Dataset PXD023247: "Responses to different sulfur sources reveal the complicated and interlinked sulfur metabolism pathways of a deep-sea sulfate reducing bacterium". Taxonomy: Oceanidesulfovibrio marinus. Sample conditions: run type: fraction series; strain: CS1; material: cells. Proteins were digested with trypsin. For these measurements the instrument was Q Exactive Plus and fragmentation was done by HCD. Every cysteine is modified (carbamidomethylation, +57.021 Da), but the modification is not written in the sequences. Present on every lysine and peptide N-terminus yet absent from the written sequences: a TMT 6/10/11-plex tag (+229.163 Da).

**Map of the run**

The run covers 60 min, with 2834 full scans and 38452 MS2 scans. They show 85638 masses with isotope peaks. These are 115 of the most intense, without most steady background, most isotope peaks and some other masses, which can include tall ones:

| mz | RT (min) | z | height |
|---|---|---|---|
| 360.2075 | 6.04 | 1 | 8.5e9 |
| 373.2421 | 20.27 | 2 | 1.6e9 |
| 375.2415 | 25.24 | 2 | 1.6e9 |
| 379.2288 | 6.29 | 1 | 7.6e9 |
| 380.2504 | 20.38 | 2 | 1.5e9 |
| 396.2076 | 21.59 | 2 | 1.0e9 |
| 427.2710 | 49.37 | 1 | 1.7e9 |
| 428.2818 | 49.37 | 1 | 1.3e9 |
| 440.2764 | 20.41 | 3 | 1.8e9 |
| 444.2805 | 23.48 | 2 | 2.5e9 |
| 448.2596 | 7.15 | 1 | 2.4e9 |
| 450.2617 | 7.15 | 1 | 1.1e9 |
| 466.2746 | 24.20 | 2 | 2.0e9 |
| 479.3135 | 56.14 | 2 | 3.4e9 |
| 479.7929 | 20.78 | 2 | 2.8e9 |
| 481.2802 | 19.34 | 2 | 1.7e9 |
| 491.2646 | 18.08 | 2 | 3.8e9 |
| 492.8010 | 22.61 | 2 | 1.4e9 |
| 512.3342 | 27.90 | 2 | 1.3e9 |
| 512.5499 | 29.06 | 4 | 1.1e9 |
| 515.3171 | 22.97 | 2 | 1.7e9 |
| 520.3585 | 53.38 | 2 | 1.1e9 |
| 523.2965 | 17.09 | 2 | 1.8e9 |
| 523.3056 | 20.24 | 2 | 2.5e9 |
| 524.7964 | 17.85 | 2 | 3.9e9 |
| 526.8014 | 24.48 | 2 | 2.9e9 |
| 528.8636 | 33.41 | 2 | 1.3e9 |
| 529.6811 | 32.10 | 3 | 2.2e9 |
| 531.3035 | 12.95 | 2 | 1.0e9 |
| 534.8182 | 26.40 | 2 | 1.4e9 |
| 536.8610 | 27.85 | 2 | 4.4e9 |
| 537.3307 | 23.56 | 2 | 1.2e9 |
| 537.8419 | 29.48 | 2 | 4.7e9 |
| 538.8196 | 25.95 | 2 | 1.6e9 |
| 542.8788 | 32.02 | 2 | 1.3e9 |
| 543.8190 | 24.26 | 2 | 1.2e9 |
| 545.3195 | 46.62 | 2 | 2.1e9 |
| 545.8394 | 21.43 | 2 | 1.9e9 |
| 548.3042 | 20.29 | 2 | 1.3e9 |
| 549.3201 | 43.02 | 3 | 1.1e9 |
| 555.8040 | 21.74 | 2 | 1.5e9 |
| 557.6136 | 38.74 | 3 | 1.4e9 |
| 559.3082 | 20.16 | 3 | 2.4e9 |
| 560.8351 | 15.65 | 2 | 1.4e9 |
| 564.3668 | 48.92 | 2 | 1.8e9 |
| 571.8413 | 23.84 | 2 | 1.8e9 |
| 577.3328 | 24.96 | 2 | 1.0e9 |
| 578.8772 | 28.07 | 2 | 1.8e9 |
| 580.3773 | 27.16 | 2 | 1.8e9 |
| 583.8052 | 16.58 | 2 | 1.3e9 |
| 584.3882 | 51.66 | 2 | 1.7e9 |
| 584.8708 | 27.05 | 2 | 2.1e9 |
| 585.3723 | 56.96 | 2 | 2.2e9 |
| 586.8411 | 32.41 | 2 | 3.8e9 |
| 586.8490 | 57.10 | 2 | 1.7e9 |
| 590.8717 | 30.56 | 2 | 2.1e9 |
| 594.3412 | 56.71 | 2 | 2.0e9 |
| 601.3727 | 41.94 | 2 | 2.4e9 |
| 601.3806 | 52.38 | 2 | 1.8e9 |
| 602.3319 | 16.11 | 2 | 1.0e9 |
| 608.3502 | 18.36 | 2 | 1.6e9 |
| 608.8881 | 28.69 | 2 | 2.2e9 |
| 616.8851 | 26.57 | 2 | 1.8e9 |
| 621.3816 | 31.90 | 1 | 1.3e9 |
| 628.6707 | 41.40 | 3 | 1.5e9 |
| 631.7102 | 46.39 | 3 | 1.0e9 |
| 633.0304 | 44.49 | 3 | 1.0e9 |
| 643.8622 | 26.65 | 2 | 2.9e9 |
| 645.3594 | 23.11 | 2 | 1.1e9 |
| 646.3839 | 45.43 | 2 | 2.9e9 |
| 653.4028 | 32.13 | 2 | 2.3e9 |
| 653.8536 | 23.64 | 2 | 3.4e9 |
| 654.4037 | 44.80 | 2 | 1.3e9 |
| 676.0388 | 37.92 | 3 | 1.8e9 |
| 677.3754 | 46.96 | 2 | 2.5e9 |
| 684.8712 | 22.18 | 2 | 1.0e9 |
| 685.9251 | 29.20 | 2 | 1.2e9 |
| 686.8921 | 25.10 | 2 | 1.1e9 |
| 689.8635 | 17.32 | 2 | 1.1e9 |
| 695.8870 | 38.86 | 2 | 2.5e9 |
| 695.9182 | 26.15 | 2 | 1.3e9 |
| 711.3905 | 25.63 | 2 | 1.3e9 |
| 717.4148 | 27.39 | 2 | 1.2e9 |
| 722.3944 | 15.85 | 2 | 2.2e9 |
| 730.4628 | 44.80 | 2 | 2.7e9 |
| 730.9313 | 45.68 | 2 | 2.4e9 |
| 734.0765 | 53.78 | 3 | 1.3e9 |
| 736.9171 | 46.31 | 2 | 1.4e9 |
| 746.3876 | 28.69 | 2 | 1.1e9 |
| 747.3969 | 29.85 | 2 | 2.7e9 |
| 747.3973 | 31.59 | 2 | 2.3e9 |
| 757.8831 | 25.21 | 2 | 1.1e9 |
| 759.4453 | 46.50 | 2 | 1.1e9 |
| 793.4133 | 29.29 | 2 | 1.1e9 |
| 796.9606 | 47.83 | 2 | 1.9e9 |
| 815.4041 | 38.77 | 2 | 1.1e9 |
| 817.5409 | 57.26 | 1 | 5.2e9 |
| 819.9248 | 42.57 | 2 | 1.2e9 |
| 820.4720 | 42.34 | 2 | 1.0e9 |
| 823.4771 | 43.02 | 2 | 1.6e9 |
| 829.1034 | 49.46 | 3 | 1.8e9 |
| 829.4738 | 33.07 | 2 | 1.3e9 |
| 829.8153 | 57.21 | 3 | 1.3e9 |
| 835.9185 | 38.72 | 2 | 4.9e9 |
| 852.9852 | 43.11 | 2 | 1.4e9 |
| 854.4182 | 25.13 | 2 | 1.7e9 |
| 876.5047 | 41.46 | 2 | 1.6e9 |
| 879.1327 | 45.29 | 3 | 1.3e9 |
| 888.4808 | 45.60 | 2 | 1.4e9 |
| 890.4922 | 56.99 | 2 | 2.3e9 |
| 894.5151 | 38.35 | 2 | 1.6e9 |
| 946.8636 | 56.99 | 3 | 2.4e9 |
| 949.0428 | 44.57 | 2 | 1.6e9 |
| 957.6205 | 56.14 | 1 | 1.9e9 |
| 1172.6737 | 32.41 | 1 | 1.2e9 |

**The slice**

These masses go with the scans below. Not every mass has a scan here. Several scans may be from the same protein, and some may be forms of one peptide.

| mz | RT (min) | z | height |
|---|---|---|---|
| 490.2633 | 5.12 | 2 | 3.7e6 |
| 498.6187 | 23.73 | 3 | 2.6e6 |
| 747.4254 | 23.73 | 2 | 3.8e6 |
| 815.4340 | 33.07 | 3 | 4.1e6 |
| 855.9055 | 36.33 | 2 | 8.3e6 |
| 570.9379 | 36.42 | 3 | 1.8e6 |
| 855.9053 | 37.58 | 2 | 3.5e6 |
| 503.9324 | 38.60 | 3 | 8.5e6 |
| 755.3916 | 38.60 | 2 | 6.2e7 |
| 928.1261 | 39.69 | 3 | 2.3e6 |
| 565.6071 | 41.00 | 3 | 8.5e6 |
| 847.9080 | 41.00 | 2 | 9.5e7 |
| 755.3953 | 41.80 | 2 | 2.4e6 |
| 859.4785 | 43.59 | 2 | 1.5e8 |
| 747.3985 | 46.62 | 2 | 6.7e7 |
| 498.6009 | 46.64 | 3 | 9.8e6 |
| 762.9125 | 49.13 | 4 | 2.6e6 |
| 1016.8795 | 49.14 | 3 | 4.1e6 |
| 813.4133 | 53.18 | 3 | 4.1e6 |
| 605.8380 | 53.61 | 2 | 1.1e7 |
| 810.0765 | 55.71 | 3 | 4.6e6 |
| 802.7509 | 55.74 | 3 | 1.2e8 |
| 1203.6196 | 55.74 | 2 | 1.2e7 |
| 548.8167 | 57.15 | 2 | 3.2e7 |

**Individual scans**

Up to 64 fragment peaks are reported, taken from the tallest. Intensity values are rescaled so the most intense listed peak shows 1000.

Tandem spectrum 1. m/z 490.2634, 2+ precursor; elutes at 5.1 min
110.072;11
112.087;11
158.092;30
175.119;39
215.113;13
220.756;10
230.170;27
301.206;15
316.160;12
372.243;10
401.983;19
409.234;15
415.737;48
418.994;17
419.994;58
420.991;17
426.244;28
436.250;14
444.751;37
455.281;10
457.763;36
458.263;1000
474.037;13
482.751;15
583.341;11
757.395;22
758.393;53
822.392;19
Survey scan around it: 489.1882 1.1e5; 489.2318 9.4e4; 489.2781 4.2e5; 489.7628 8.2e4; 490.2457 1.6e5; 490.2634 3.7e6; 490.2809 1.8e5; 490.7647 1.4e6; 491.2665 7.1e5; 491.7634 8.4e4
Assignment: AAM(+15.99)QTGR (highly likely, 90%)
Peak identities:
m/z 175.119: y(1)
m/z 301.206: b(1)
m/z 372.243: b(2)
m/z 158.092: y(1)-17
m/z 215.113: y(2)-17
m/z 316.160: y(3)-17
m/z 455.281: b(3)-64
m/z 583.341: b(4)-64
m/z 458.263: precursor-64^2+
m/z 112.087: Imm-R-17
m/z 230.170: cleaved tag

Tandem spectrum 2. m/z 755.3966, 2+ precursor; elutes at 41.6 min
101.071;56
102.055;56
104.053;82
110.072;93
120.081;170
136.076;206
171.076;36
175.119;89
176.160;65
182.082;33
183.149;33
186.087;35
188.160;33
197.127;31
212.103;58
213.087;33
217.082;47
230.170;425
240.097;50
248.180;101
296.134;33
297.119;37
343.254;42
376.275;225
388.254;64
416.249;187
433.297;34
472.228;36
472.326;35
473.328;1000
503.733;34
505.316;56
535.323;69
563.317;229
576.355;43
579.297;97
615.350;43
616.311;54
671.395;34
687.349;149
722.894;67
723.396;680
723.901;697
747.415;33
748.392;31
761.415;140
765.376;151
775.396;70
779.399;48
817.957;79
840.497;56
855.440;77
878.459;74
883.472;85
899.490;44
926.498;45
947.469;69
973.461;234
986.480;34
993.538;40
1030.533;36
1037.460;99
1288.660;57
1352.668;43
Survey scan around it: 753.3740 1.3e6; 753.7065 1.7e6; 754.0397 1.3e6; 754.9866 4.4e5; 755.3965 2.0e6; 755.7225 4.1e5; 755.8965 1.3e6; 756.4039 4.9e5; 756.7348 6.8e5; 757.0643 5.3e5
Assignment: WFPDM(+15.99)DPK (almost certain, 99%)
Peak identities:
m/z 376.275: y(1)
m/z 473.328: y(2)
m/z 947.469: y(6)
m/z 416.249: b(1)
m/z 563.317: b(2)
m/z 775.396: b(4)
m/z 1037.460: b(6)
m/z 671.395: y(4)-64
m/z 883.472: y(6)-64
m/z 1030.533: y(7)-64
m/z 973.461: b(6)-64
m/z 388.254: a(1)
m/z 535.323: a(2)
m/z 723.396: precursor-64^2+
m/z 104.053: Imm-M
m/z 120.081: Imm-F
m/z 230.170: cleaved tag
m/z 723.901: precursor-64^2+ iso1

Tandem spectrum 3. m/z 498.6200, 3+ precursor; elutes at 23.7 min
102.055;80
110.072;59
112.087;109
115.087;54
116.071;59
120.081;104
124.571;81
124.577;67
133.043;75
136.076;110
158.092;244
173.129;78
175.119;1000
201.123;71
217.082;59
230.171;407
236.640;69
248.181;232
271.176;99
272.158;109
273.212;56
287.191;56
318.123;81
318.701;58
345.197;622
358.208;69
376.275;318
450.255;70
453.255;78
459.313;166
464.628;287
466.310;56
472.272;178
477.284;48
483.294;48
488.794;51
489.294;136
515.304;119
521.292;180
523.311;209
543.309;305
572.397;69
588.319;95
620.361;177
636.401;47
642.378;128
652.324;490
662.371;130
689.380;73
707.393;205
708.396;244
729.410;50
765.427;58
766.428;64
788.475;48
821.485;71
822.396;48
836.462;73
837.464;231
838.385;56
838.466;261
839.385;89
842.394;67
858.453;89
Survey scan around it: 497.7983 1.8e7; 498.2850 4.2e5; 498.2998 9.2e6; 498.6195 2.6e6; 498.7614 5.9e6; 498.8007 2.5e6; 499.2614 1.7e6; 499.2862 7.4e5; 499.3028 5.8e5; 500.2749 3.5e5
Assignment: NQAVSELM(+15.99)K (almost certain, 99%)
Peak identities:
m/z 376.275: y(1)
m/z 523.311: y(2)
m/z 636.401: y(3)
m/z 318.701: y(3)^2+
m/z 472.272: b(2)
m/z 543.309: b(3)
m/z 642.378: b(4)
m/z 729.410: b(5)
m/z 858.453: b(6)
m/z 459.313: y(2)-64
m/z 572.397: y(3)-64
m/z 788.475: y(5)-64
m/z 477.284: precursor-64^3+
m/z 102.055: Imm-E
m/z 230.171: cleaved tag

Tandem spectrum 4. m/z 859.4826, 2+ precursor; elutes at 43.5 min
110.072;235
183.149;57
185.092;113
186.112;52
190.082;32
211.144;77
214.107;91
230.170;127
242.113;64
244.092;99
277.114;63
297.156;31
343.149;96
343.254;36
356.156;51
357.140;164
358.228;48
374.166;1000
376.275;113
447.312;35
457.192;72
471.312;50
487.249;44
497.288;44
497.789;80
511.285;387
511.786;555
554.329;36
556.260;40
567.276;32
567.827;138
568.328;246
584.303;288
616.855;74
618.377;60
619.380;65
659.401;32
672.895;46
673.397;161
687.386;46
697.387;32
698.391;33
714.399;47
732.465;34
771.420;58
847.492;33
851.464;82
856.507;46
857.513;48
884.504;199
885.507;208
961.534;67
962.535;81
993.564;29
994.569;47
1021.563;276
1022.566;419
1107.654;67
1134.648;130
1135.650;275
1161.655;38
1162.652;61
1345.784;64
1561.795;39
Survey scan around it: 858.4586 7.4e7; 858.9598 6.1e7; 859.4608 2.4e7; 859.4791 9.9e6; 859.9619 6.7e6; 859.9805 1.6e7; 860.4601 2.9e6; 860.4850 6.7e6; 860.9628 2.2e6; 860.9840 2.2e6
Assignment: LQNEGIHIPLPSGN (highly likely, 90%)
Peak identities:
m/z 190.082: y(2)
m/z 277.114: y(3)
m/z 374.166: y(4)
m/z 487.249: y(5)
m/z 584.303: y(6)
m/z 697.387: y(7)
m/z 343.254: b(1)
m/z 471.312: b(2)
m/z 714.399: b(4)
m/z 771.420: b(5)
m/z 884.504: b(6)
m/z 1021.563: b(7)
m/z 511.285: b(7)^2+
m/z 1134.648: b(8)
m/z 567.827: b(8)^2+
m/z 672.895: b(10)^2+
m/z 356.156: y(4)-18
m/z 357.140: y(4)-17
m/z 567.276: y(6)-17
m/z 568.328: b(3)-17
m/z 856.507: a(6)
m/z 993.564: a(7)
m/z 183.149: internal IP-28
m/z 185.092: internal PS
m/z 211.144: internal IP
m/z 242.113: internal PSG
m/z 244.092: internal NE
m/z 110.072: Imm-H
m/z 230.170: cleaved tag
m/z 857.513: a(6) iso1
m/z 885.507: b(6) iso1

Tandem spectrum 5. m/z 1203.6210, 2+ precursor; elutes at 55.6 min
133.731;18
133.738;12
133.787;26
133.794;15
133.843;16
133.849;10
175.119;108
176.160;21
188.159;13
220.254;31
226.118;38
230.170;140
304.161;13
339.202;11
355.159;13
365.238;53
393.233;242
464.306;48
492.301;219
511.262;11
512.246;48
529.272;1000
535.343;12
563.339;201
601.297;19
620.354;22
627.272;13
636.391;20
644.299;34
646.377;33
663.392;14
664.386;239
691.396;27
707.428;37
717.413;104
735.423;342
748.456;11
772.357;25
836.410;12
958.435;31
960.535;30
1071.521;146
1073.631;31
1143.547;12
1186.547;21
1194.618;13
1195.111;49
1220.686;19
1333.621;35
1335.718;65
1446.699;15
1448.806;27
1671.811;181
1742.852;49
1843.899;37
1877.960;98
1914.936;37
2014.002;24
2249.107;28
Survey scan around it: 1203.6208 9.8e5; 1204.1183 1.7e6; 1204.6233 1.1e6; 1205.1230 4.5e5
Assignment: YVATAPQIFDLWQDPQER (almost certain, 99%)
Peak identities:
m/z 175.119: y(1)
m/z 304.161: y(2)
m/z 529.272: y(4)
m/z 644.299: y(5)
m/z 772.357: y(6)
m/z 958.435: y(7)
m/z 1071.521: y(8)
m/z 1186.547: y(9)
m/z 1333.621: y(10)
m/z 1446.699: y(11)
m/z 1671.811: y(13)
m/z 836.410: y(13)^2+
m/z 1742.852: y(14)
m/z 1843.899: y(15)
m/z 1914.936: y(16)
m/z 2014.002: y(17)
m/z 393.233: b(1)
m/z 492.301: b(2)
m/z 563.339: b(3)
m/z 664.386: b(4)
m/z 735.423: b(5)
m/z 960.535: b(7)
m/z 1220.686: b(9)
m/z 1335.718: b(10)
m/z 1448.806: b(11)
m/z 1877.960: b(14)
m/z 511.262: y(4)-18
m/z 512.246: y(4)-17
m/z 627.272: y(5)-17
m/z 646.377: b(4)-18
m/z 717.413: b(5)-18
m/z 365.238: a(1)
m/z 464.306: a(2)
m/z 535.343: a(3)
m/z 636.391: a(4)
m/z 707.428: a(5)
m/z 1194.618: precursor-18^2+
m/z 1195.111: precursor-17^2+
m/z 226.118: internal PQ
m/z 339.202: internal PQI
m/z 355.159: internal PQE
m/z 601.297: internal PQIFD
m/z 230.170: cleaved tag

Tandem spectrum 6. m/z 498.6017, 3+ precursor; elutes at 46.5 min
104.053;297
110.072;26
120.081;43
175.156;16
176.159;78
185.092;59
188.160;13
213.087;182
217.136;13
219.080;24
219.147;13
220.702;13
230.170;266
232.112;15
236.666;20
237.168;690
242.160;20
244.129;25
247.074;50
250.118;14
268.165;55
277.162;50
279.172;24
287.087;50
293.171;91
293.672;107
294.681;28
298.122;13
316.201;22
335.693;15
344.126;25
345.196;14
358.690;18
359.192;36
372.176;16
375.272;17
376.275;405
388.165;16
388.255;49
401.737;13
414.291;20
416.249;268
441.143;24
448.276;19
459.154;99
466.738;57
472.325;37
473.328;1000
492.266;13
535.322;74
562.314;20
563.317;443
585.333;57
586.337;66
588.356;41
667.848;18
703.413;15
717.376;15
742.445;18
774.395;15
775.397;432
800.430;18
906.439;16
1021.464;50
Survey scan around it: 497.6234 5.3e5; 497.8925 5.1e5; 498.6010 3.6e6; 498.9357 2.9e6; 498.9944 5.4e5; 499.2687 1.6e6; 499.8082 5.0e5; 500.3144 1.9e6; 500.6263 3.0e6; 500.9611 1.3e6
Against scan 2, the neutral mass is about 16.00 Da lighter. Recurring here: that scan's b(1), b(2), b(4), y(1) and y(2). Shifted by that mass: that scan's b(6) to 1021.464.
Assignment: WFPDMDPK (almost certain, 99%)
Peak identities:
m/z 376.275: y(1)
m/z 473.328: y(2)
m/z 237.168: y(2)^2+
m/z 588.356: y(3)
m/z 294.681: y(3)^2+
m/z 416.249: b(1)
m/z 563.317: b(2)
m/z 775.397: b(4)
m/z 906.439: b(5)
m/z 1021.464: b(6)
m/z 388.255: a(1)
m/z 535.322: a(2)
m/z 185.092: internal PD-28
m/z 213.087: internal PD
m/z 219.080: internal DM-28
m/z 247.074: internal DM
m/z 344.126: internal PDM
m/z 459.154: internal PDMD
m/z 104.053: Imm-M
m/z 120.081: Imm-F
m/z 230.170: cleaved tag

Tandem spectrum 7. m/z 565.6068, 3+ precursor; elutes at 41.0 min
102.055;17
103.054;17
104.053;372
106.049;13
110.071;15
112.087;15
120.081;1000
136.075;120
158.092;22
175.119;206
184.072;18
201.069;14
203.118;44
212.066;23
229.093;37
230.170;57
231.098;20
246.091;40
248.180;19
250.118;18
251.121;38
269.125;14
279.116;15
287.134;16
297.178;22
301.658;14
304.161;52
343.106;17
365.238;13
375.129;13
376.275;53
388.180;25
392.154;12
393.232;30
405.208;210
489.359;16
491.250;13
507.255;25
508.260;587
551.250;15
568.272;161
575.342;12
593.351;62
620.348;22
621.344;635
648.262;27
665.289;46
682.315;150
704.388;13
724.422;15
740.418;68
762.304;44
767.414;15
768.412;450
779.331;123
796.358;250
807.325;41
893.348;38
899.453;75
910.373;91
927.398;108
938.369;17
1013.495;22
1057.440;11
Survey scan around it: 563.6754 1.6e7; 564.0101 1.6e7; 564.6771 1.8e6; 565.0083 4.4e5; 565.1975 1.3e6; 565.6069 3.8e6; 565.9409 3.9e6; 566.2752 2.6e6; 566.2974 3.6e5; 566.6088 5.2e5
Assignment: YDIFMNNYTER (almost certain, 99%)
Peak identities:
m/z 175.119: y(1)
m/z 304.161: y(2)
m/z 405.208: y(3)
m/z 568.272: y(4)
m/z 682.315: y(5)
m/z 796.358: y(6)
m/z 927.398: y(7)
m/z 393.232: b(1)
m/z 508.260: b(2)
m/z 621.344: b(3)
m/z 768.412: b(4)
m/z 899.453: b(5)
m/z 1013.495: b(6)
m/z 158.092: y(1)-17
m/z 287.134: y(2)-17
m/z 388.180: y(3)-17
m/z 551.250: y(4)-17
m/z 665.289: y(5)-17
m/z 779.331: y(6)-17
m/z 910.373: y(7)-17
m/z 1057.440: y(8)-17
m/z 365.238: a(1)
m/z 593.351: a(3)
m/z 740.418: a(4)
m/z 229.093: internal NN
m/z 231.098: internal TE
m/z 246.091: internal MN
m/z 251.121: internal FM-28
m/z 279.116: internal FM
m/z 392.154: internal NNY
m/z 102.055: Imm-E
m/z 104.053: Imm-M
m/z 112.087: Imm-R-17
m/z 120.081: Imm-F
m/z 136.075: Imm-Y
m/z 230.170: cleaved tag

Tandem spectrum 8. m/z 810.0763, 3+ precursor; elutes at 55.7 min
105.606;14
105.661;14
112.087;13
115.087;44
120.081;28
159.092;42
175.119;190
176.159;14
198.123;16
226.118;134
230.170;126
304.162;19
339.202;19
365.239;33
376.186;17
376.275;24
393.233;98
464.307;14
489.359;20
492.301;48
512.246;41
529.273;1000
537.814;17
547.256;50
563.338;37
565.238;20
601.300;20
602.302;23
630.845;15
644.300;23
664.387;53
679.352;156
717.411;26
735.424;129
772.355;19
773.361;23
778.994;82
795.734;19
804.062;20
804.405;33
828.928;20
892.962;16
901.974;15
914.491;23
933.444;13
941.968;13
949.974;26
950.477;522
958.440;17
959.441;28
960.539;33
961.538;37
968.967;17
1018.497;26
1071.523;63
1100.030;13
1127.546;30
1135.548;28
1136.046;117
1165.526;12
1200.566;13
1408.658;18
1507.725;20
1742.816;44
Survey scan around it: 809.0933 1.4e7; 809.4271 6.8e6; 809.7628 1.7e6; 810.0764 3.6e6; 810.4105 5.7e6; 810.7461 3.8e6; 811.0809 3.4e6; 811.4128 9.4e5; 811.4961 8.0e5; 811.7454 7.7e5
Compared with scan 5, the neutral mass is about 21.98 Da heavier. Recurring here: scan 5's b(7), y(1), y(2), y(4), y(5), y(6), y(7) and y(8).
Assignment: YVATAPQIFDLWQDPQER + a sodium ion in place of a proton (+21.982 Da) (site open) (highly likely, 90%)
Peak identities:
m/z 175.119: y(1)
m/z 304.162: y(2)
m/z 529.273: y(4)
m/z 644.300: y(5)
m/z 772.355: y(6)
m/z 958.440: y(7)
m/z 1071.523: y(8)
m/z 933.444: y(15)^2+
m/z 968.967: y(16)^2+
m/z 1018.497: y(17)^2+
m/z 393.233: b(1)
m/z 492.301: b(2)
m/z 563.338: b(3)
m/z 664.387: b(4)
m/z 735.424: b(5)
m/z 960.539: b(7)
m/z 512.246: y(4)-17
m/z 717.411: b(5)-18
m/z 365.239: a(1)
m/z 464.307: a(2)
m/z 804.405: precursor-17^3+
m/z 198.123: internal PQ-28
m/z 226.118: internal PQ
m/z 339.202: internal PQI
m/z 565.238: internal D(+21.98)LWQ
m/z 112.087: Imm-R-17
m/z 120.081: Imm-F
m/z 159.092: Imm-W
m/z 230.170: cleaved tag
m/z 961.538: b(7) iso1

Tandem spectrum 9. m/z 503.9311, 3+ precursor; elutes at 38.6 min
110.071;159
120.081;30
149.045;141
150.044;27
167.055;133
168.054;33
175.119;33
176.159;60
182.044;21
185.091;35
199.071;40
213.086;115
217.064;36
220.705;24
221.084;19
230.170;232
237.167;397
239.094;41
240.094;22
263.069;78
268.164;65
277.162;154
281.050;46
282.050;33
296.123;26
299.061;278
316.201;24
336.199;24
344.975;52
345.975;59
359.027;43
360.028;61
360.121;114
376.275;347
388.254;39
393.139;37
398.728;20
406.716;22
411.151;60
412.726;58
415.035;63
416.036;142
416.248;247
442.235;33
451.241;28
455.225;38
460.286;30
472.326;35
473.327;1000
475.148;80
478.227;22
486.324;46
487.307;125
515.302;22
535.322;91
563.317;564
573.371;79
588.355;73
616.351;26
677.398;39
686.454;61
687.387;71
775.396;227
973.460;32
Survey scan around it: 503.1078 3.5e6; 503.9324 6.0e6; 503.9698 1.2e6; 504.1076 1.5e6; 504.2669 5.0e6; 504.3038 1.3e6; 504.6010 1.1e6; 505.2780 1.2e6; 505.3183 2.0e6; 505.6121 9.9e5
The same neutral mass as scan 2, at another charge, but 3 min earlier. Shared peaks include that scan's b(1), b(2), b(4), y(1) and y(2).
Assignment: WFPDM(+15.99)DPK (almost certain, 99%)
Peak identities:
m/z 376.275: y(1)
m/z 473.327: y(2)
m/z 237.167: y(2)^2+
m/z 588.355: y(3)
m/z 416.248: b(1)
m/z 563.317: b(2)
m/z 775.396: b(4)
m/z 973.460: b(6)-64
m/z 388.254: a(1)
m/z 535.322: a(2)
m/z 185.091: internal PD-28
m/z 213.086: internal PD
m/z 263.069: internal DM(+15.99)
m/z 360.121: internal PDM(+15.99)
m/z 475.148: internal PDM(+15.99)D
m/z 120.081: Imm-F
m/z 230.170: cleaved tag

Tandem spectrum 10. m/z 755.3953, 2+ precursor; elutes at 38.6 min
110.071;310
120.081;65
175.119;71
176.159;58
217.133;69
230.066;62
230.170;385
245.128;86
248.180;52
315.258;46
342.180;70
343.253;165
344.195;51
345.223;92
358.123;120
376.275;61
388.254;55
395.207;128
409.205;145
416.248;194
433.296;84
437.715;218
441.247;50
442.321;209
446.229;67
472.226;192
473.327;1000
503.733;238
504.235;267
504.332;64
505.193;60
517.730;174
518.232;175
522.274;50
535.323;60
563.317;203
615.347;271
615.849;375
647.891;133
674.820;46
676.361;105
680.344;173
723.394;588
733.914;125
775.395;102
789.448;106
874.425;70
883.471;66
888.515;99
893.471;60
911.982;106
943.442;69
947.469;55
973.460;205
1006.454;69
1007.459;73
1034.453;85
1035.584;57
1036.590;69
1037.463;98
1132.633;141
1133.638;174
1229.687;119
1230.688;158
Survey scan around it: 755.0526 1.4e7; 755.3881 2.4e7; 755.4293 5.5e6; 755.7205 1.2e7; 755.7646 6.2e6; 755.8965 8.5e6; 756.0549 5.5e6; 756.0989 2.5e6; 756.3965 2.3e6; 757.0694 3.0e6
Same precursor as scan 2, but 3 min earlier. Shared peaks include that scan's b(1), b(2), b(4), b(6), y(1), y(2) and y(6).
Assignment: WFPDM(+15.99)DPK (almost certain, 99%)
Peak identities:
m/z 376.275: y(1)
m/z 473.327: y(2)
m/z 947.469: y(6)
m/z 416.248: b(1)
m/z 563.317: b(2)
m/z 775.395: b(4)
m/z 1037.463: b(6)
m/z 883.471: y(6)-64
m/z 973.460: b(6)-64
m/z 388.254: a(1)
m/z 535.323: a(2)
m/z 723.394: precursor-64^2+
m/z 120.081: Imm-F
m/z 230.170: cleaved tag
Apparently also in the isolation window: YEGTHGCPPFVLTTEGLR, 3+, precursor 755.05. Ions: y(1) 175.119, y(3) 345.223, b(2) 522.274, y(6) 676.361, b(4) 680.344, y(7) 789.448, b(6) 874.425, y(8) 888.515, b(7) 1034.453, y(9) 1035.584, y(10) 1132.633, y(11) 1229.687

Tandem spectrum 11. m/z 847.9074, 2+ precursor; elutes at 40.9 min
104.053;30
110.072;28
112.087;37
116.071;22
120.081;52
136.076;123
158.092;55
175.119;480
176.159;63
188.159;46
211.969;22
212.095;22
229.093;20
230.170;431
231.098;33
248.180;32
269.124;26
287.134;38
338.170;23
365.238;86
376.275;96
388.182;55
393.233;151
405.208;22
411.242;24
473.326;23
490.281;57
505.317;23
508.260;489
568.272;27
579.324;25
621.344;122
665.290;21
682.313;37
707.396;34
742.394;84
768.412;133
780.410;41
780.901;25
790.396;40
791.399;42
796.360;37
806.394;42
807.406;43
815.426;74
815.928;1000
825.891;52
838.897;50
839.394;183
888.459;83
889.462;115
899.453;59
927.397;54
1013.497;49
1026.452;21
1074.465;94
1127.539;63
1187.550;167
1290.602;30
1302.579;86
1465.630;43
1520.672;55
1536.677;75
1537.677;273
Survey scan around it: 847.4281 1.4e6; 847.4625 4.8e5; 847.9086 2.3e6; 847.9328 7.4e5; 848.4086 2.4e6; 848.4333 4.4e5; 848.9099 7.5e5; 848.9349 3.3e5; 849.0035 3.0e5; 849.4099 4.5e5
Same neutral mass as scan 7, at another charge and at about the same time. Shared peaks include scan 7's b(5), b(6), y(1), y(3), y(4), y(5), y(6) and y(7).
Assignment: YDIFMNNYTER (almost certain, 99%)
Peak identities:
m/z 175.119: y(1)
m/z 405.208: y(3)
m/z 568.272: y(4)
m/z 682.313: y(5)
m/z 796.360: y(6)
m/z 927.397: y(7)
m/z 1074.465: y(8)
m/z 1187.550: y(9)
m/z 1302.579: y(10)
m/z 393.233: b(1)
m/z 508.260: b(2)
m/z 621.344: b(3)
m/z 768.412: b(4)
m/z 899.453: b(5)
m/z 1013.497: b(6)
m/z 1127.539: b(7)
m/z 1290.602: b(8)
m/z 158.092: y(1)-17
m/z 287.134: y(2)-17
m/z 388.182: y(3)-17
m/z 665.290: y(5)-17
m/z 365.238: a(1)
m/z 838.897: precursor-18^2+
m/z 839.394: precursor-17^2+
m/z 229.093: internal NN
m/z 231.098: internal TE
m/z 104.053: Imm-M
m/z 112.087: Imm-R-17
m/z 120.081: Imm-F
m/z 136.076: Imm-Y
m/z 230.170: cleaved tag

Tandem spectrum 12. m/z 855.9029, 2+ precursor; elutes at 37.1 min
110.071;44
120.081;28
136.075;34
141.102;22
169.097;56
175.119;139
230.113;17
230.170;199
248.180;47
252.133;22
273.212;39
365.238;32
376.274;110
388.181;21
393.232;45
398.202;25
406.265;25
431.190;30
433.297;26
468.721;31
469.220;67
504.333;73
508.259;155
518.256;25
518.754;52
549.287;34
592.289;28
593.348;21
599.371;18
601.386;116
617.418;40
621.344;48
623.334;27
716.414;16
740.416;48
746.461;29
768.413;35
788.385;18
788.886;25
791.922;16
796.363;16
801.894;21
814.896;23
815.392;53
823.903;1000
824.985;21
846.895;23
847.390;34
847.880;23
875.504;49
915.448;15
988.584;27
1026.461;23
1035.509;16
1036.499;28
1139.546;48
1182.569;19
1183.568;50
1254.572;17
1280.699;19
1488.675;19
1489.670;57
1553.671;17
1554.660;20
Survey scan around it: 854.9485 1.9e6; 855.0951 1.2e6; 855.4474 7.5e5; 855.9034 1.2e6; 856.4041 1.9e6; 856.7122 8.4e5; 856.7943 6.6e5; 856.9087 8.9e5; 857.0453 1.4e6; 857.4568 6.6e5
Against scan 11, the neutral mass is about 15.99 Da heavier. Shared peaks include that scan's b(1), b(2), b(3), b(4), y(1) and y(6). Moved by the same mass: scan 11's b(5) to 915.448.
Assignment: YDIFM(+15.99)NNYTER (almost certain, 99%)
Peak identities:
m/z 175.119: y(1)
m/z 796.363: y(6)
m/z 393.232: b(1)
m/z 508.259: b(2)
m/z 621.344: b(3)
m/z 768.413: b(4)
m/z 915.448: b(5)
m/z 388.181: y(3)-17
m/z 1026.461: y(8)-64
m/z 1139.546: y(9)-64
m/z 1254.572: y(10)-64
m/z 365.238: a(1)
m/z 593.348: a(3)
m/z 740.416: a(4)
m/z 823.903: precursor-64^2+
m/z 846.895: precursor-18^2+
m/z 847.390: precursor-17^2+
m/z 120.081: Imm-F
m/z 136.075: Imm-Y
m/z 230.170: cleaved tag

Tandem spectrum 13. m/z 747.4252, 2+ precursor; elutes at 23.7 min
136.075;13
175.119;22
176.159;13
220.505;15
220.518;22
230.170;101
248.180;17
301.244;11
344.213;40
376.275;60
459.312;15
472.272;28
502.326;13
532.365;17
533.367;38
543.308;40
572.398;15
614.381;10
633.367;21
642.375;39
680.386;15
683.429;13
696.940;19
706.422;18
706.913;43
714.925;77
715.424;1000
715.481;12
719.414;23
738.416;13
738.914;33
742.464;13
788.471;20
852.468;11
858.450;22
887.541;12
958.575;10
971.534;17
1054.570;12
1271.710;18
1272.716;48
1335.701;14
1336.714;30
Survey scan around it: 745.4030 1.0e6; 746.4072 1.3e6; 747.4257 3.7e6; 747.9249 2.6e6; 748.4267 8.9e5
The same neutral mass as scan 3, in a different charge state and at about the same time. Shared peaks include scan 3's b(2), b(3), b(4), b(6) and y(1).
Assignment: NQAVSELM(+15.99)K (highly likely, 90%)
Peak identities:
m/z 376.275: y(1)
m/z 852.468: y(5)
m/z 344.213: b(1)
m/z 472.272: b(2)
m/z 543.308: b(3)
m/z 642.375: b(4)
m/z 858.450: b(6)
m/z 971.534: b(7)
m/z 459.312: y(2)-64
m/z 572.398: y(3)-64
m/z 788.471: y(5)-64
m/z 887.541: y(6)-64
m/z 958.575: y(7)-64
m/z 1054.570: b(8)-64
m/z 614.381: a(4)
m/z 715.424: precursor-64^2+
m/z 738.416: precursor-18^2+
m/z 738.914: precursor-17^2+
m/z 230.170: cleaved tag

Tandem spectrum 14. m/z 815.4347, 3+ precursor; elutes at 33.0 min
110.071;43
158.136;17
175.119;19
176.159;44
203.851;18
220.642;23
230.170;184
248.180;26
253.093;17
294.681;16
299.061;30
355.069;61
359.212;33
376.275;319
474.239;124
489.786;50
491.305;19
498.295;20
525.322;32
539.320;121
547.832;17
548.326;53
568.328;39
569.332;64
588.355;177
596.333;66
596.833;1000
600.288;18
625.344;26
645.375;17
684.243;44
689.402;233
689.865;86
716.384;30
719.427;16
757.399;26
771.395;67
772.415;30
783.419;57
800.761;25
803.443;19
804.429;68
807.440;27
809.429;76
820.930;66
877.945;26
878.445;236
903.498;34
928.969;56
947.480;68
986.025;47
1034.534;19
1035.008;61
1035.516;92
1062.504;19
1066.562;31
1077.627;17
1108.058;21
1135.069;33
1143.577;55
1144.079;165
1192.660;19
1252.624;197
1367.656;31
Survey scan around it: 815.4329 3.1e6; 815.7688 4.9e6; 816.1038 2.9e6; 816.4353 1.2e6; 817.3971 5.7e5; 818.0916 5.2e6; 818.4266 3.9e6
Assignment: EDFKVN(+0.98)GEYVDTPDK (almost certain, 99%)
Peak identities:
m/z 376.275: y(1)
m/z 491.305: y(2)
m/z 588.355: y(3)
m/z 294.681: y(3)^2+
m/z 689.402: y(4)
m/z 804.429: y(5)
m/z 903.498: y(6)
m/z 1066.562: y(7)
m/z 1252.624: y(9)
m/z 1367.656: y(10)
m/z 986.025: y(13)^2+
m/z 359.212: b(1)
m/z 474.239: b(2)
m/z 489.786: b(4)^2+
m/z 1077.627: b(5)
m/z 539.320: b(5)^2+
m/z 1192.660: b(6)
m/z 596.833: b(6)^2+
m/z 625.344: b(7)^2+
m/z 689.865: b(8)^2+
m/z 771.395: b(9)^2+
m/z 820.930: b(10)^2+
m/z 878.445: b(11)^2+
m/z 928.969: b(12)^2+
m/z 1035.008: b(14)^2+
m/z 1034.534: y(14)-18^2+
m/z 809.429: precursor-18^3+
m/z 719.427: internal DFKV
m/z 230.170: cleaved tag
m/z 1035.516: b(14)^2+ iso1

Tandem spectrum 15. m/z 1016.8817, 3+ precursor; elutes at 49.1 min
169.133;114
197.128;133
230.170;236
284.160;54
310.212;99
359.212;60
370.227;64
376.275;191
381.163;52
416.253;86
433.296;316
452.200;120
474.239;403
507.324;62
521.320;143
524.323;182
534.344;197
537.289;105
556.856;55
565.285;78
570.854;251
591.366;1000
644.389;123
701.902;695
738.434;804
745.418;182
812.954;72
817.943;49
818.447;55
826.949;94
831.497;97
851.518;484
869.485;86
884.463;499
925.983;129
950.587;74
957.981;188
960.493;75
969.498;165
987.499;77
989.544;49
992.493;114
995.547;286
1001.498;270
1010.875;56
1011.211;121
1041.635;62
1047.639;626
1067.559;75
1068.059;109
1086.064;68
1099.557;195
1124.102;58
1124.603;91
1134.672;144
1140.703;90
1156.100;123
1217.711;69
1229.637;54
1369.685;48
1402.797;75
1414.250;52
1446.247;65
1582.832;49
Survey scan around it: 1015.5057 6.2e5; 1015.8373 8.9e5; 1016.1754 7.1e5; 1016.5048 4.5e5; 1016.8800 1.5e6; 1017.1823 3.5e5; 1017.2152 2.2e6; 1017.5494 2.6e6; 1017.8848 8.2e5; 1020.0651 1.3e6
Assignment: EDKPIVFDSYDM(+15.99)SPVLFGTGK (almost certain, 99%)
Peak identities:
m/z 376.275: y(1)
m/z 433.296: y(2)
m/z 534.344: y(3)
m/z 591.366: y(4)
m/z 738.434: y(5)
m/z 851.518: y(6)
m/z 950.587: y(7)
m/z 1047.639: y(8)
m/z 524.323: y(8)^2+
m/z 1134.672: y(9)
m/z 359.212: b(1)
m/z 474.239: b(2)
m/z 831.497: b(3)
m/z 416.253: b(3)^2+
m/z 1041.635: b(5)
m/z 521.320: b(5)^2+
m/z 1140.703: b(6)
m/z 570.854: b(6)^2+
m/z 644.389: b(7)^2+
m/z 1402.797: b(8)
m/z 701.902: b(8)^2+
m/z 745.418: b(9)^2+
m/z 826.949: b(10)^2+
m/z 884.463: b(11)^2+
m/z 957.981: b(12)^2+
m/z 1001.498: b(13)^2+
m/z 1099.557: b(15)^2+
m/z 1156.100: b(16)^2+
m/z 1229.637: b(17)^2+
m/z 1217.711: y(10)-64
m/z 1582.832: y(13)-64
m/z 817.943: b(10)-18^2+
m/z 992.493: b(13)-18^2+
m/z 995.547: precursor-64^3+
m/z 1010.875: precursor-18^3+
m/z 1011.211: precursor-17^3+
m/z 169.133: internal PV-28
m/z 197.128: internal PV
m/z 284.160: internal SPV
m/z 310.212: internal PIV
m/z 230.170: cleaved tag
m/z 818.447: b(10)-18^2+ iso1

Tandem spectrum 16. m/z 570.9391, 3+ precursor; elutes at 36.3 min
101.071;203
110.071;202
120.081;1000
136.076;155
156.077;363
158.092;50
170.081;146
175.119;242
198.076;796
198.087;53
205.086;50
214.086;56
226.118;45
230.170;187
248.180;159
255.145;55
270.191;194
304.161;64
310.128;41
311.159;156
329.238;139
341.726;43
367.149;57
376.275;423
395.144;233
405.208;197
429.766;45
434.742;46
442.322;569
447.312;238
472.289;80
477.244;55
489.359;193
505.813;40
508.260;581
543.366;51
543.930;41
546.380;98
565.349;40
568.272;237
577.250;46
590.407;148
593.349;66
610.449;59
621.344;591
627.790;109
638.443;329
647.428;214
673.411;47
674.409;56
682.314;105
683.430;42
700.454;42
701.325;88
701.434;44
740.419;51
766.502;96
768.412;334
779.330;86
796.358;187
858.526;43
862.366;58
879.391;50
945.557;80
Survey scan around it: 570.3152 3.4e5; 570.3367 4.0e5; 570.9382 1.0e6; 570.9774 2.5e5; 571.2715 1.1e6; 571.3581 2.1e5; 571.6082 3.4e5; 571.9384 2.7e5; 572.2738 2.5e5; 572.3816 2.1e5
Same neutral mass as scan 12, at another charge. The peaks in common include scan 12's b(2), b(3), b(4), y(1) and y(6).
Assignment: YDIFM(+15.99)NNYTER (almost certain, 99%)
Peak identities:
m/z 175.119: y(1)
m/z 304.161: y(2)
m/z 405.208: y(3)
m/z 568.272: y(4)
m/z 682.314: y(5)
m/z 796.358: y(6)
m/z 508.260: b(2)
m/z 621.344: b(3)
m/z 768.412: b(4)
m/z 158.092: y(1)-17
m/z 779.330: y(6)-17
m/z 879.391: y(7)-64
m/z 593.349: a(3)
m/z 740.419: a(4)
m/z 120.081: Imm-F
m/z 136.076: Imm-Y
m/z 230.170: cleaved tag

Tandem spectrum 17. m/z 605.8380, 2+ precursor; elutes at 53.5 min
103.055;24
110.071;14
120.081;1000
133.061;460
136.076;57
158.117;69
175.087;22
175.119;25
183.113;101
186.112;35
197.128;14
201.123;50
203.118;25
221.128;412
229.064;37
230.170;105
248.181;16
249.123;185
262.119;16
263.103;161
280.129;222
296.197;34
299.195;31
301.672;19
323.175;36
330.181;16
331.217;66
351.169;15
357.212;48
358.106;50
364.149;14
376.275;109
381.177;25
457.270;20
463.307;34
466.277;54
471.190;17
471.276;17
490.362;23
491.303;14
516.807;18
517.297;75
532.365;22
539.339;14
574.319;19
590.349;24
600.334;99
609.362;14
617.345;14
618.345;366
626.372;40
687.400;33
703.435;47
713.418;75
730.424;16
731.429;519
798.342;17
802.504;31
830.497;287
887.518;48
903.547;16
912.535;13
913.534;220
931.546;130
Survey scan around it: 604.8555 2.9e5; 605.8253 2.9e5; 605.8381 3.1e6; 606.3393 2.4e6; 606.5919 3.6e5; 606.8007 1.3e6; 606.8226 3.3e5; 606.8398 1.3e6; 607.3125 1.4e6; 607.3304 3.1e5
Assignment: TWTLVTFN (almost certain, 99%)
Peak identities:
m/z 133.061: y(1)
m/z 280.129: y(2)
m/z 381.177: y(3)
m/z 331.217: b(1)
m/z 517.297: b(2)
m/z 618.345: b(3)
m/z 731.429: b(4)
m/z 830.497: b(5)
m/z 931.546: b(6)
m/z 262.119: y(2)-18
m/z 263.103: y(2)-17
m/z 364.149: y(3)-17
m/z 600.334: b(3)-18
m/z 713.418: b(4)-18
m/z 913.534: b(6)-18
m/z 590.349: a(3)
m/z 703.435: a(4)
m/z 802.504: a(5)
m/z 903.547: a(6)
m/z 183.113: internal VT-18
m/z 201.123: internal VT
m/z 221.128: internal TF-28
m/z 249.123: internal TF
m/z 120.081: Imm-F
m/z 230.170: cleaved tag

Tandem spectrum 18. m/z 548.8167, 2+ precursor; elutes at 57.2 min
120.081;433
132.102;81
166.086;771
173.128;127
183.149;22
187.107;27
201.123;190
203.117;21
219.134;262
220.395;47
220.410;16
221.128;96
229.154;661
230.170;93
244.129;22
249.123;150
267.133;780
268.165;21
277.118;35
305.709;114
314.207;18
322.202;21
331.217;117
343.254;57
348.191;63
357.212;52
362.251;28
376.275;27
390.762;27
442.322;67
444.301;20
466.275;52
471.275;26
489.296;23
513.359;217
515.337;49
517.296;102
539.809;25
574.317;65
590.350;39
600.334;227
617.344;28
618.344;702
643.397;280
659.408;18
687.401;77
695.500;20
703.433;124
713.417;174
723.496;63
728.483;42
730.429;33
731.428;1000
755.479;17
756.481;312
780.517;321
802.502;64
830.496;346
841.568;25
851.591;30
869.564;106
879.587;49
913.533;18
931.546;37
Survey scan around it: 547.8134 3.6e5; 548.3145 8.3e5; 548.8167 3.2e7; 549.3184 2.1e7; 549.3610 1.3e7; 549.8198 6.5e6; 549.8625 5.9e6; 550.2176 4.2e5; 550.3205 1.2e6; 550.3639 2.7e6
Compared with scan 17, the neutral mass is about 114.04 Da lighter. The peaks in common include that scan's b(1), b(2), b(3), b(4), b(5) and b(6). Shifted by that mass: that scan's y(2) to 166.086 (y(1) here), y(3) to 267.133 (y(2) here).
Assignment: TWTLVTF (almost certain, 99%)
Peak identities:
m/z 166.086: y(1)
m/z 267.133: y(2)
m/z 331.217: b(1)
m/z 517.296: b(2)
m/z 618.344: b(3)
m/z 731.428: b(4)
m/z 830.496: b(5)
m/z 931.546: b(6)
m/z 249.123: y(2)-18
m/z 348.191: y(3)-18
m/z 600.334: b(3)-18
m/z 713.417: b(4)-18
m/z 913.533: b(6)-18
m/z 590.350: a(3)
m/z 703.433: a(4)
m/z 802.502: a(5)
m/z 539.809: precursor-18^2+
m/z 173.128: internal VT-28
m/z 201.123: internal VT
m/z 314.207: internal TLV
m/z 120.081: Imm-F
m/z 230.170: cleaved tag

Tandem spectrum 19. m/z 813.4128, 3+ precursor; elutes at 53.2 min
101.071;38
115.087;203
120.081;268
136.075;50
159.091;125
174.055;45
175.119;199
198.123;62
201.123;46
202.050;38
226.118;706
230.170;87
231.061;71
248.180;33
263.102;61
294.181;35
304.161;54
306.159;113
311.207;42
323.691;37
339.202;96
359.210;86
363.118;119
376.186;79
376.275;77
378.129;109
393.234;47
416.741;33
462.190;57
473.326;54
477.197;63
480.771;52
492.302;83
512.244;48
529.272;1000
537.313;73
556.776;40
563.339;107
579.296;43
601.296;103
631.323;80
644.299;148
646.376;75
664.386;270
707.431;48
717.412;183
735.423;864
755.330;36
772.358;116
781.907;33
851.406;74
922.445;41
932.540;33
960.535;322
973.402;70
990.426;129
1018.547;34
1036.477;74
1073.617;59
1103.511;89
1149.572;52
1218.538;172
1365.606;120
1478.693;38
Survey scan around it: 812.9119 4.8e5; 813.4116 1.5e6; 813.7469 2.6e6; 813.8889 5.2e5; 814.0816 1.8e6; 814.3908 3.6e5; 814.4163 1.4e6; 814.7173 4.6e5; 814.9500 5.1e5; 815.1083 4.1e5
Against scan 5, the neutral mass is about 31.99 Da heavier. Recurring here: scan 5's b(4), b(5), b(7), y(1), y(2), y(4), y(5) and y(6). Moved by the same mass: scan 5's y(7) to 990.426, y(8) to 1103.511, y(9) to 1218.538, y(10) to 1365.606, y(11) to 1478.693.
Assignment: YVATAPQIFDLW(+31.99)QDPQER (highly likely, 90%)
Peak identities:
m/z 175.119: y(1)
m/z 304.161: y(2)
m/z 529.272: y(4)
m/z 644.299: y(5)
m/z 772.358: y(6)
m/z 990.426: y(7)
m/z 1103.511: y(8)
m/z 1218.538: y(9)
m/z 1365.606: y(10)
m/z 1478.693: y(11)
m/z 393.234: b(1)
m/z 492.302: b(2)
m/z 563.339: b(3)
m/z 664.386: b(4)
m/z 735.423: b(5)
m/z 960.535: b(7)
m/z 1073.617: b(8)
m/z 512.244: y(4)-17
m/z 755.330: y(6)-17
m/z 973.402: y(7)-17
m/z 646.376: b(4)-18
m/z 717.412: b(5)-18
m/z 707.431: a(5)
m/z 932.540: a(7)
m/z 198.123: internal PQ-28
m/z 226.118: internal PQ
m/z 263.102: internal FD
m/z 339.202: internal PQI
m/z 376.186: internal IFD
m/z 601.296: internal PQIFD
m/z 101.071: Imm-Q
m/z 120.081: Imm-F
m/z 136.075: Imm-Y
m/z 159.091: Imm-W
m/z 230.170: cleaved tag

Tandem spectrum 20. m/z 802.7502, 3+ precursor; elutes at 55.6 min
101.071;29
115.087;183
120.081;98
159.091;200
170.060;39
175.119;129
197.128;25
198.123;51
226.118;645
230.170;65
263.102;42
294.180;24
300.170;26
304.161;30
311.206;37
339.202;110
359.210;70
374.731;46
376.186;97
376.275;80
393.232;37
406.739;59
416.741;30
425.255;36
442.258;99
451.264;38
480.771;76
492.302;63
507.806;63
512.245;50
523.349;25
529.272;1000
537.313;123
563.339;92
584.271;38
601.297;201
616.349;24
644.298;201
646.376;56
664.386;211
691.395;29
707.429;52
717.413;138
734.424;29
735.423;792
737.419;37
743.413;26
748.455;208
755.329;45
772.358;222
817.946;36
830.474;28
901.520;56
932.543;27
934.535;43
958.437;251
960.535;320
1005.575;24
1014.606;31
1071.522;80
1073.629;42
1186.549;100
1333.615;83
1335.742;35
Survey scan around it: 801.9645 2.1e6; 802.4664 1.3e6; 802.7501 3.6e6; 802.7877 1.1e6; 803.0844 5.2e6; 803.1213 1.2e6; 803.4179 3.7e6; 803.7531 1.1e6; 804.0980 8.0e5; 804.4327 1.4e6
The same neutral mass as scan 5, at another charge and at about the same time. The peaks in common include that scan's y(2), y(4), y(5), y(6), y(7), y(8), y(9) and y(10).
Assignment: YVATAPQIFDLWQDPQER (almost certain, 99%)
Peak identities:
m/z 175.119: y(1)
m/z 304.161: y(2)
m/z 529.272: y(4)
m/z 644.298: y(5)
m/z 772.358: y(6)
m/z 958.437: y(7)
m/z 1071.522: y(8)
m/z 1186.549: y(9)
m/z 1333.615: y(10)
m/z 393.232: b(1)
m/z 492.302: b(2)
m/z 563.339: b(3)
m/z 664.386: b(4)
m/z 735.423: b(5)
m/z 960.535: b(7)
m/z 512.245: y(4)-17
m/z 755.329: y(6)-17
m/z 646.376: b(4)-18
m/z 717.413: b(5)-18
m/z 707.429: a(5)
m/z 932.543: a(7)
m/z 198.123: internal PQ-28
m/z 226.118: internal PQ
m/z 263.102: internal FD
m/z 300.170: internal LW
m/z 339.202: internal PQI
m/z 376.186: internal IFD
m/z 601.297: internal PQIFD
m/z 101.071: Imm-Q
m/z 120.081: Imm-F
m/z 159.091: Imm-W
m/z 230.170: cleaved tag

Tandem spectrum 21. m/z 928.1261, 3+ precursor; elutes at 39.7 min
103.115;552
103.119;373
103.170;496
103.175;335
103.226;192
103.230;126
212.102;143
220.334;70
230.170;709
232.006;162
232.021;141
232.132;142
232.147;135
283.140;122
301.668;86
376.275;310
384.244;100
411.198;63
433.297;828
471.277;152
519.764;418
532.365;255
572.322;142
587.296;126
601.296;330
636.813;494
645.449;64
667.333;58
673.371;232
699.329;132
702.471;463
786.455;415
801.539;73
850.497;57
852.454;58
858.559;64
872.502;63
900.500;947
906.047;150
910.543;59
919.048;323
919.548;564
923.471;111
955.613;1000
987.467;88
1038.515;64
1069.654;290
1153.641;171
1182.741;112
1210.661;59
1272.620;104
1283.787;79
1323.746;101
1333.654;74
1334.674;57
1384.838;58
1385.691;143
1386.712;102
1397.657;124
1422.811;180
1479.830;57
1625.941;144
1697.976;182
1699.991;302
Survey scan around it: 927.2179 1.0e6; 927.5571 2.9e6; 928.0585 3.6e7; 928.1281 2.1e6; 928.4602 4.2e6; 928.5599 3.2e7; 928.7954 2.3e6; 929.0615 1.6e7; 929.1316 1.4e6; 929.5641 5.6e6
Assignment: WHLGEADYALPNAQGYDEM(+15.99)K (highly likely, 90%)
Peak identities:
m/z 376.275: y(1)
m/z 987.467: y(6)
m/z 1397.657: y(10)
m/z 699.329: y(10)^2+
m/z 852.454: b(5)
m/z 1038.515: b(7)
m/z 519.764: b(7)^2+
m/z 601.296: b(8)^2+
m/z 1272.620: b(9)
m/z 636.813: b(9)^2+
m/z 1385.691: b(10)
m/z 923.471: y(6)-64
m/z 1333.654: y(10)-64
m/z 667.333: y(10)-64^2+
m/z 230.170: cleaved tag

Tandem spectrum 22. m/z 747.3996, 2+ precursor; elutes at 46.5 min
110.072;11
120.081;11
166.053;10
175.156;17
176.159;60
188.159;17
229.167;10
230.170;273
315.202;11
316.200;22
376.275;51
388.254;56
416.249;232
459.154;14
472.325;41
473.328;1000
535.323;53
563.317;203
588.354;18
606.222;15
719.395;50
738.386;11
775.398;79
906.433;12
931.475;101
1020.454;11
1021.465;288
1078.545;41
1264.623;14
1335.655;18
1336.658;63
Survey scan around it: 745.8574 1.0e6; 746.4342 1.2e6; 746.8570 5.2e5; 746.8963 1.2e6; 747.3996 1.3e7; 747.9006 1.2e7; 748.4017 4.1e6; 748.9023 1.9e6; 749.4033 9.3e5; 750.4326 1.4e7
Same neutral mass as scan 6, in a different charge state and at about the same time. The peaks in common include scan 6's b(1), b(2), b(4), b(5), b(6), y(1), y(2) and y(3).
Assignment: WFPDMDPK (almost certain, 99%)
Peak identities:
m/z 376.275: y(1)
m/z 473.328: y(2)
m/z 588.354: y(3)
m/z 719.395: y(4)
m/z 931.475: y(6)
m/z 1078.545: y(7)
m/z 416.249: b(1)
m/z 563.317: b(2)
m/z 775.398: b(4)
m/z 906.433: b(5)
m/z 1021.465: b(6)
m/z 388.254: a(1)
m/z 535.323: a(2)
m/z 738.386: precursor-18^2+
m/z 459.154: internal PDMD
m/z 120.081: Imm-F
m/z 230.170: cleaved tag

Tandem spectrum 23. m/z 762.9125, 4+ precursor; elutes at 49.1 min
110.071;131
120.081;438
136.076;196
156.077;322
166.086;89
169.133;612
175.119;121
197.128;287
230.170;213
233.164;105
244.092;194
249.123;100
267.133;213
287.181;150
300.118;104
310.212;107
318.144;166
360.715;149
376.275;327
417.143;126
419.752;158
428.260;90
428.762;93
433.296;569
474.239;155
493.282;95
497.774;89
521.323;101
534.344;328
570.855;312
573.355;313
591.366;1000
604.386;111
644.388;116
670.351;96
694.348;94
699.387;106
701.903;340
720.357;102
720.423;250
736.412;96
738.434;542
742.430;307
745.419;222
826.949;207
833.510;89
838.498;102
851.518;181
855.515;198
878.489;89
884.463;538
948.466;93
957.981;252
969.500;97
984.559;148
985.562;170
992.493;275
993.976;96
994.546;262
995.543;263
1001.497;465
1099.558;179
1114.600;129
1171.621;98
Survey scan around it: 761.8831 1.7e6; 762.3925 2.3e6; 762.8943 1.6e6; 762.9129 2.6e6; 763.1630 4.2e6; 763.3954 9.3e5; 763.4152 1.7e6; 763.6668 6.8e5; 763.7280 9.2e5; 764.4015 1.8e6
Same neutral mass as scan 15, in a different charge state and at about the same time. The peaks in common include that scan's b(13)^2+, b(15)^2+, y(1), y(2), y(3), y(4), y(5) and y(6).
Assignment: EDKPIVFDSYDM(+15.99)SPVLFGTGK (almost certain, 99%)
Peak identities:
m/z 376.275: y(1)
m/z 433.296: y(2)
m/z 534.344: y(3)
m/z 591.366: y(4)
m/z 738.434: y(5)
m/z 851.518: y(6)
m/z 474.239: b(2)
m/z 521.323: b(5)^2+
m/z 570.855: b(6)^2+
m/z 644.388: b(7)^2+
m/z 701.903: b(8)^2+
m/z 745.419: b(9)^2+
m/z 826.949: b(10)^2+
m/z 884.463: b(11)^2+
m/z 957.981: b(12)^2+
m/z 1001.497: b(13)^2+
m/z 1099.558: b(15)^2+
m/z 573.355: y(4)-18
m/z 287.181: y(4)-18^2+
m/z 720.423: y(5)-18
m/z 360.715: y(5)-18^2+
m/z 833.510: y(6)-18
m/z 736.412: b(9)-18^2+
m/z 992.493: b(13)-18^2+
m/z 169.133: internal PV-28
m/z 197.128: internal PV
m/z 310.212: internal PIV
m/z 120.081: Imm-F
m/z 136.076: Imm-Y
m/z 230.170: cleaved tag

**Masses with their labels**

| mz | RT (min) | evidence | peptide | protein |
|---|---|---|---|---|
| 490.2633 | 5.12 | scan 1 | AAM(+15.99)QTGR | Arylsulfatase (A0ABX6NNJ0) |
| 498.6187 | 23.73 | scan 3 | NQAVSELM(+15.99)K | Arylsulfatase (A0ABX6NNJ0) |
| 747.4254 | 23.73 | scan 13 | NQAVSELM(+15.99)K | Arylsulfatase (A0ABX6NNJ0) |
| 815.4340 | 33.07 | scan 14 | EDFKVN(+0.98)GEYVDTPDK | Arylsulfatase (A0ABX6NNJ0) |
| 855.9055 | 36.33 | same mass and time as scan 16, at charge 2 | YDIFM(+15.99)NNYTER | Arylsulfatase (A0ABX6NNJ0) |
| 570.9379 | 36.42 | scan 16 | YDIFM(+15.99)NNYTER | Arylsulfatase (A0ABX6NNJ0) |
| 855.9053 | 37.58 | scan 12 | YDIFM(+15.99)NNYTER | Arylsulfatase (A0ABX6NNJ0) |
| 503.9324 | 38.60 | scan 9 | WFPDM(+15.99)DPK | Arylsulfatase (A0ABX6NNJ0) |
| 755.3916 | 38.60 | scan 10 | WFPDM(+15.99)DPK | Arylsulfatase (A0ABX6NNJ0) |
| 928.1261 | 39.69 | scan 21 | WHLGEADYALPNAQGYDEM(+15.99)K | Arylsulfatase (A0ABX6NNJ0) |
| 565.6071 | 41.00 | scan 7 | YDIFMNNYTER | Arylsulfatase (A0ABX6NNJ0) |
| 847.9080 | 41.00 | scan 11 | YDIFMNNYTER | Arylsulfatase (A0ABX6NNJ0) |
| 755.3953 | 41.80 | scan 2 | WFPDM(+15.99)DPK | Arylsulfatase (A0ABX6NNJ0) |
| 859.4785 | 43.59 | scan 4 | LQNEGIHIPLPSGN | Arylsulfatase (A0ABX6NNJ0) |
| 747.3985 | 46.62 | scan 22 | WFPDMDPK | Arylsulfatase (A0ABX6NNJ0) |
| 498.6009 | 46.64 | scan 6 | WFPDMDPK | Arylsulfatase (A0ABX6NNJ0) |
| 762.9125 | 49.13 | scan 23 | EDKPIVFDSYDM(+15.99)SPVLFGTGK | Arylsulfatase (A0ABX6NNJ0) |
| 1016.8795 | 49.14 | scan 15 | EDKPIVFDSYDM(+15.99)SPVLFGTGK | Arylsulfatase (A0ABX6NNJ0) |
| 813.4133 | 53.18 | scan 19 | YVATAPQIFDLW(+31.99)QDPQER | Arylsulfatase (A0ABX6NNJ0) |
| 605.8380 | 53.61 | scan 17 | TWTLVTFN | Arylsulfatase (A0ABX6NNJ0) |
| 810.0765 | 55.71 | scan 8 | YVATAPQIFDLWQDPQER and a sodium ion in place of a proton (+21.982 Da), position not fixed by the fragments | Arylsulfatase (A0ABX6NNJ0) |
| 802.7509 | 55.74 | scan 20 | YVATAPQIFDLWQDPQER | Arylsulfatase (A0ABX6NNJ0) |
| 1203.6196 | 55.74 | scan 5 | YVATAPQIFDLWQDPQER | Arylsulfatase (A0ABX6NNJ0) |
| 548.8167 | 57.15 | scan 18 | TWTLVTF | Arylsulfatase (A0ABX6NNJ0) |

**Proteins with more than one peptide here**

- Scans 1, 2, 3, 4, 5, 6, 7, 8, 9, 10, 11, 12, 13, 14, 15, 16, 17, 18, 19, 20, 21, 22 and 23: 11 peptides of Arylsulfatase (E8L03_07205, A0ABX6NNJ0). These scans cover residues 83-89, 132-151, 168-175, 198-212, 378-398, 453-497 and 531-544 of its 544 residues.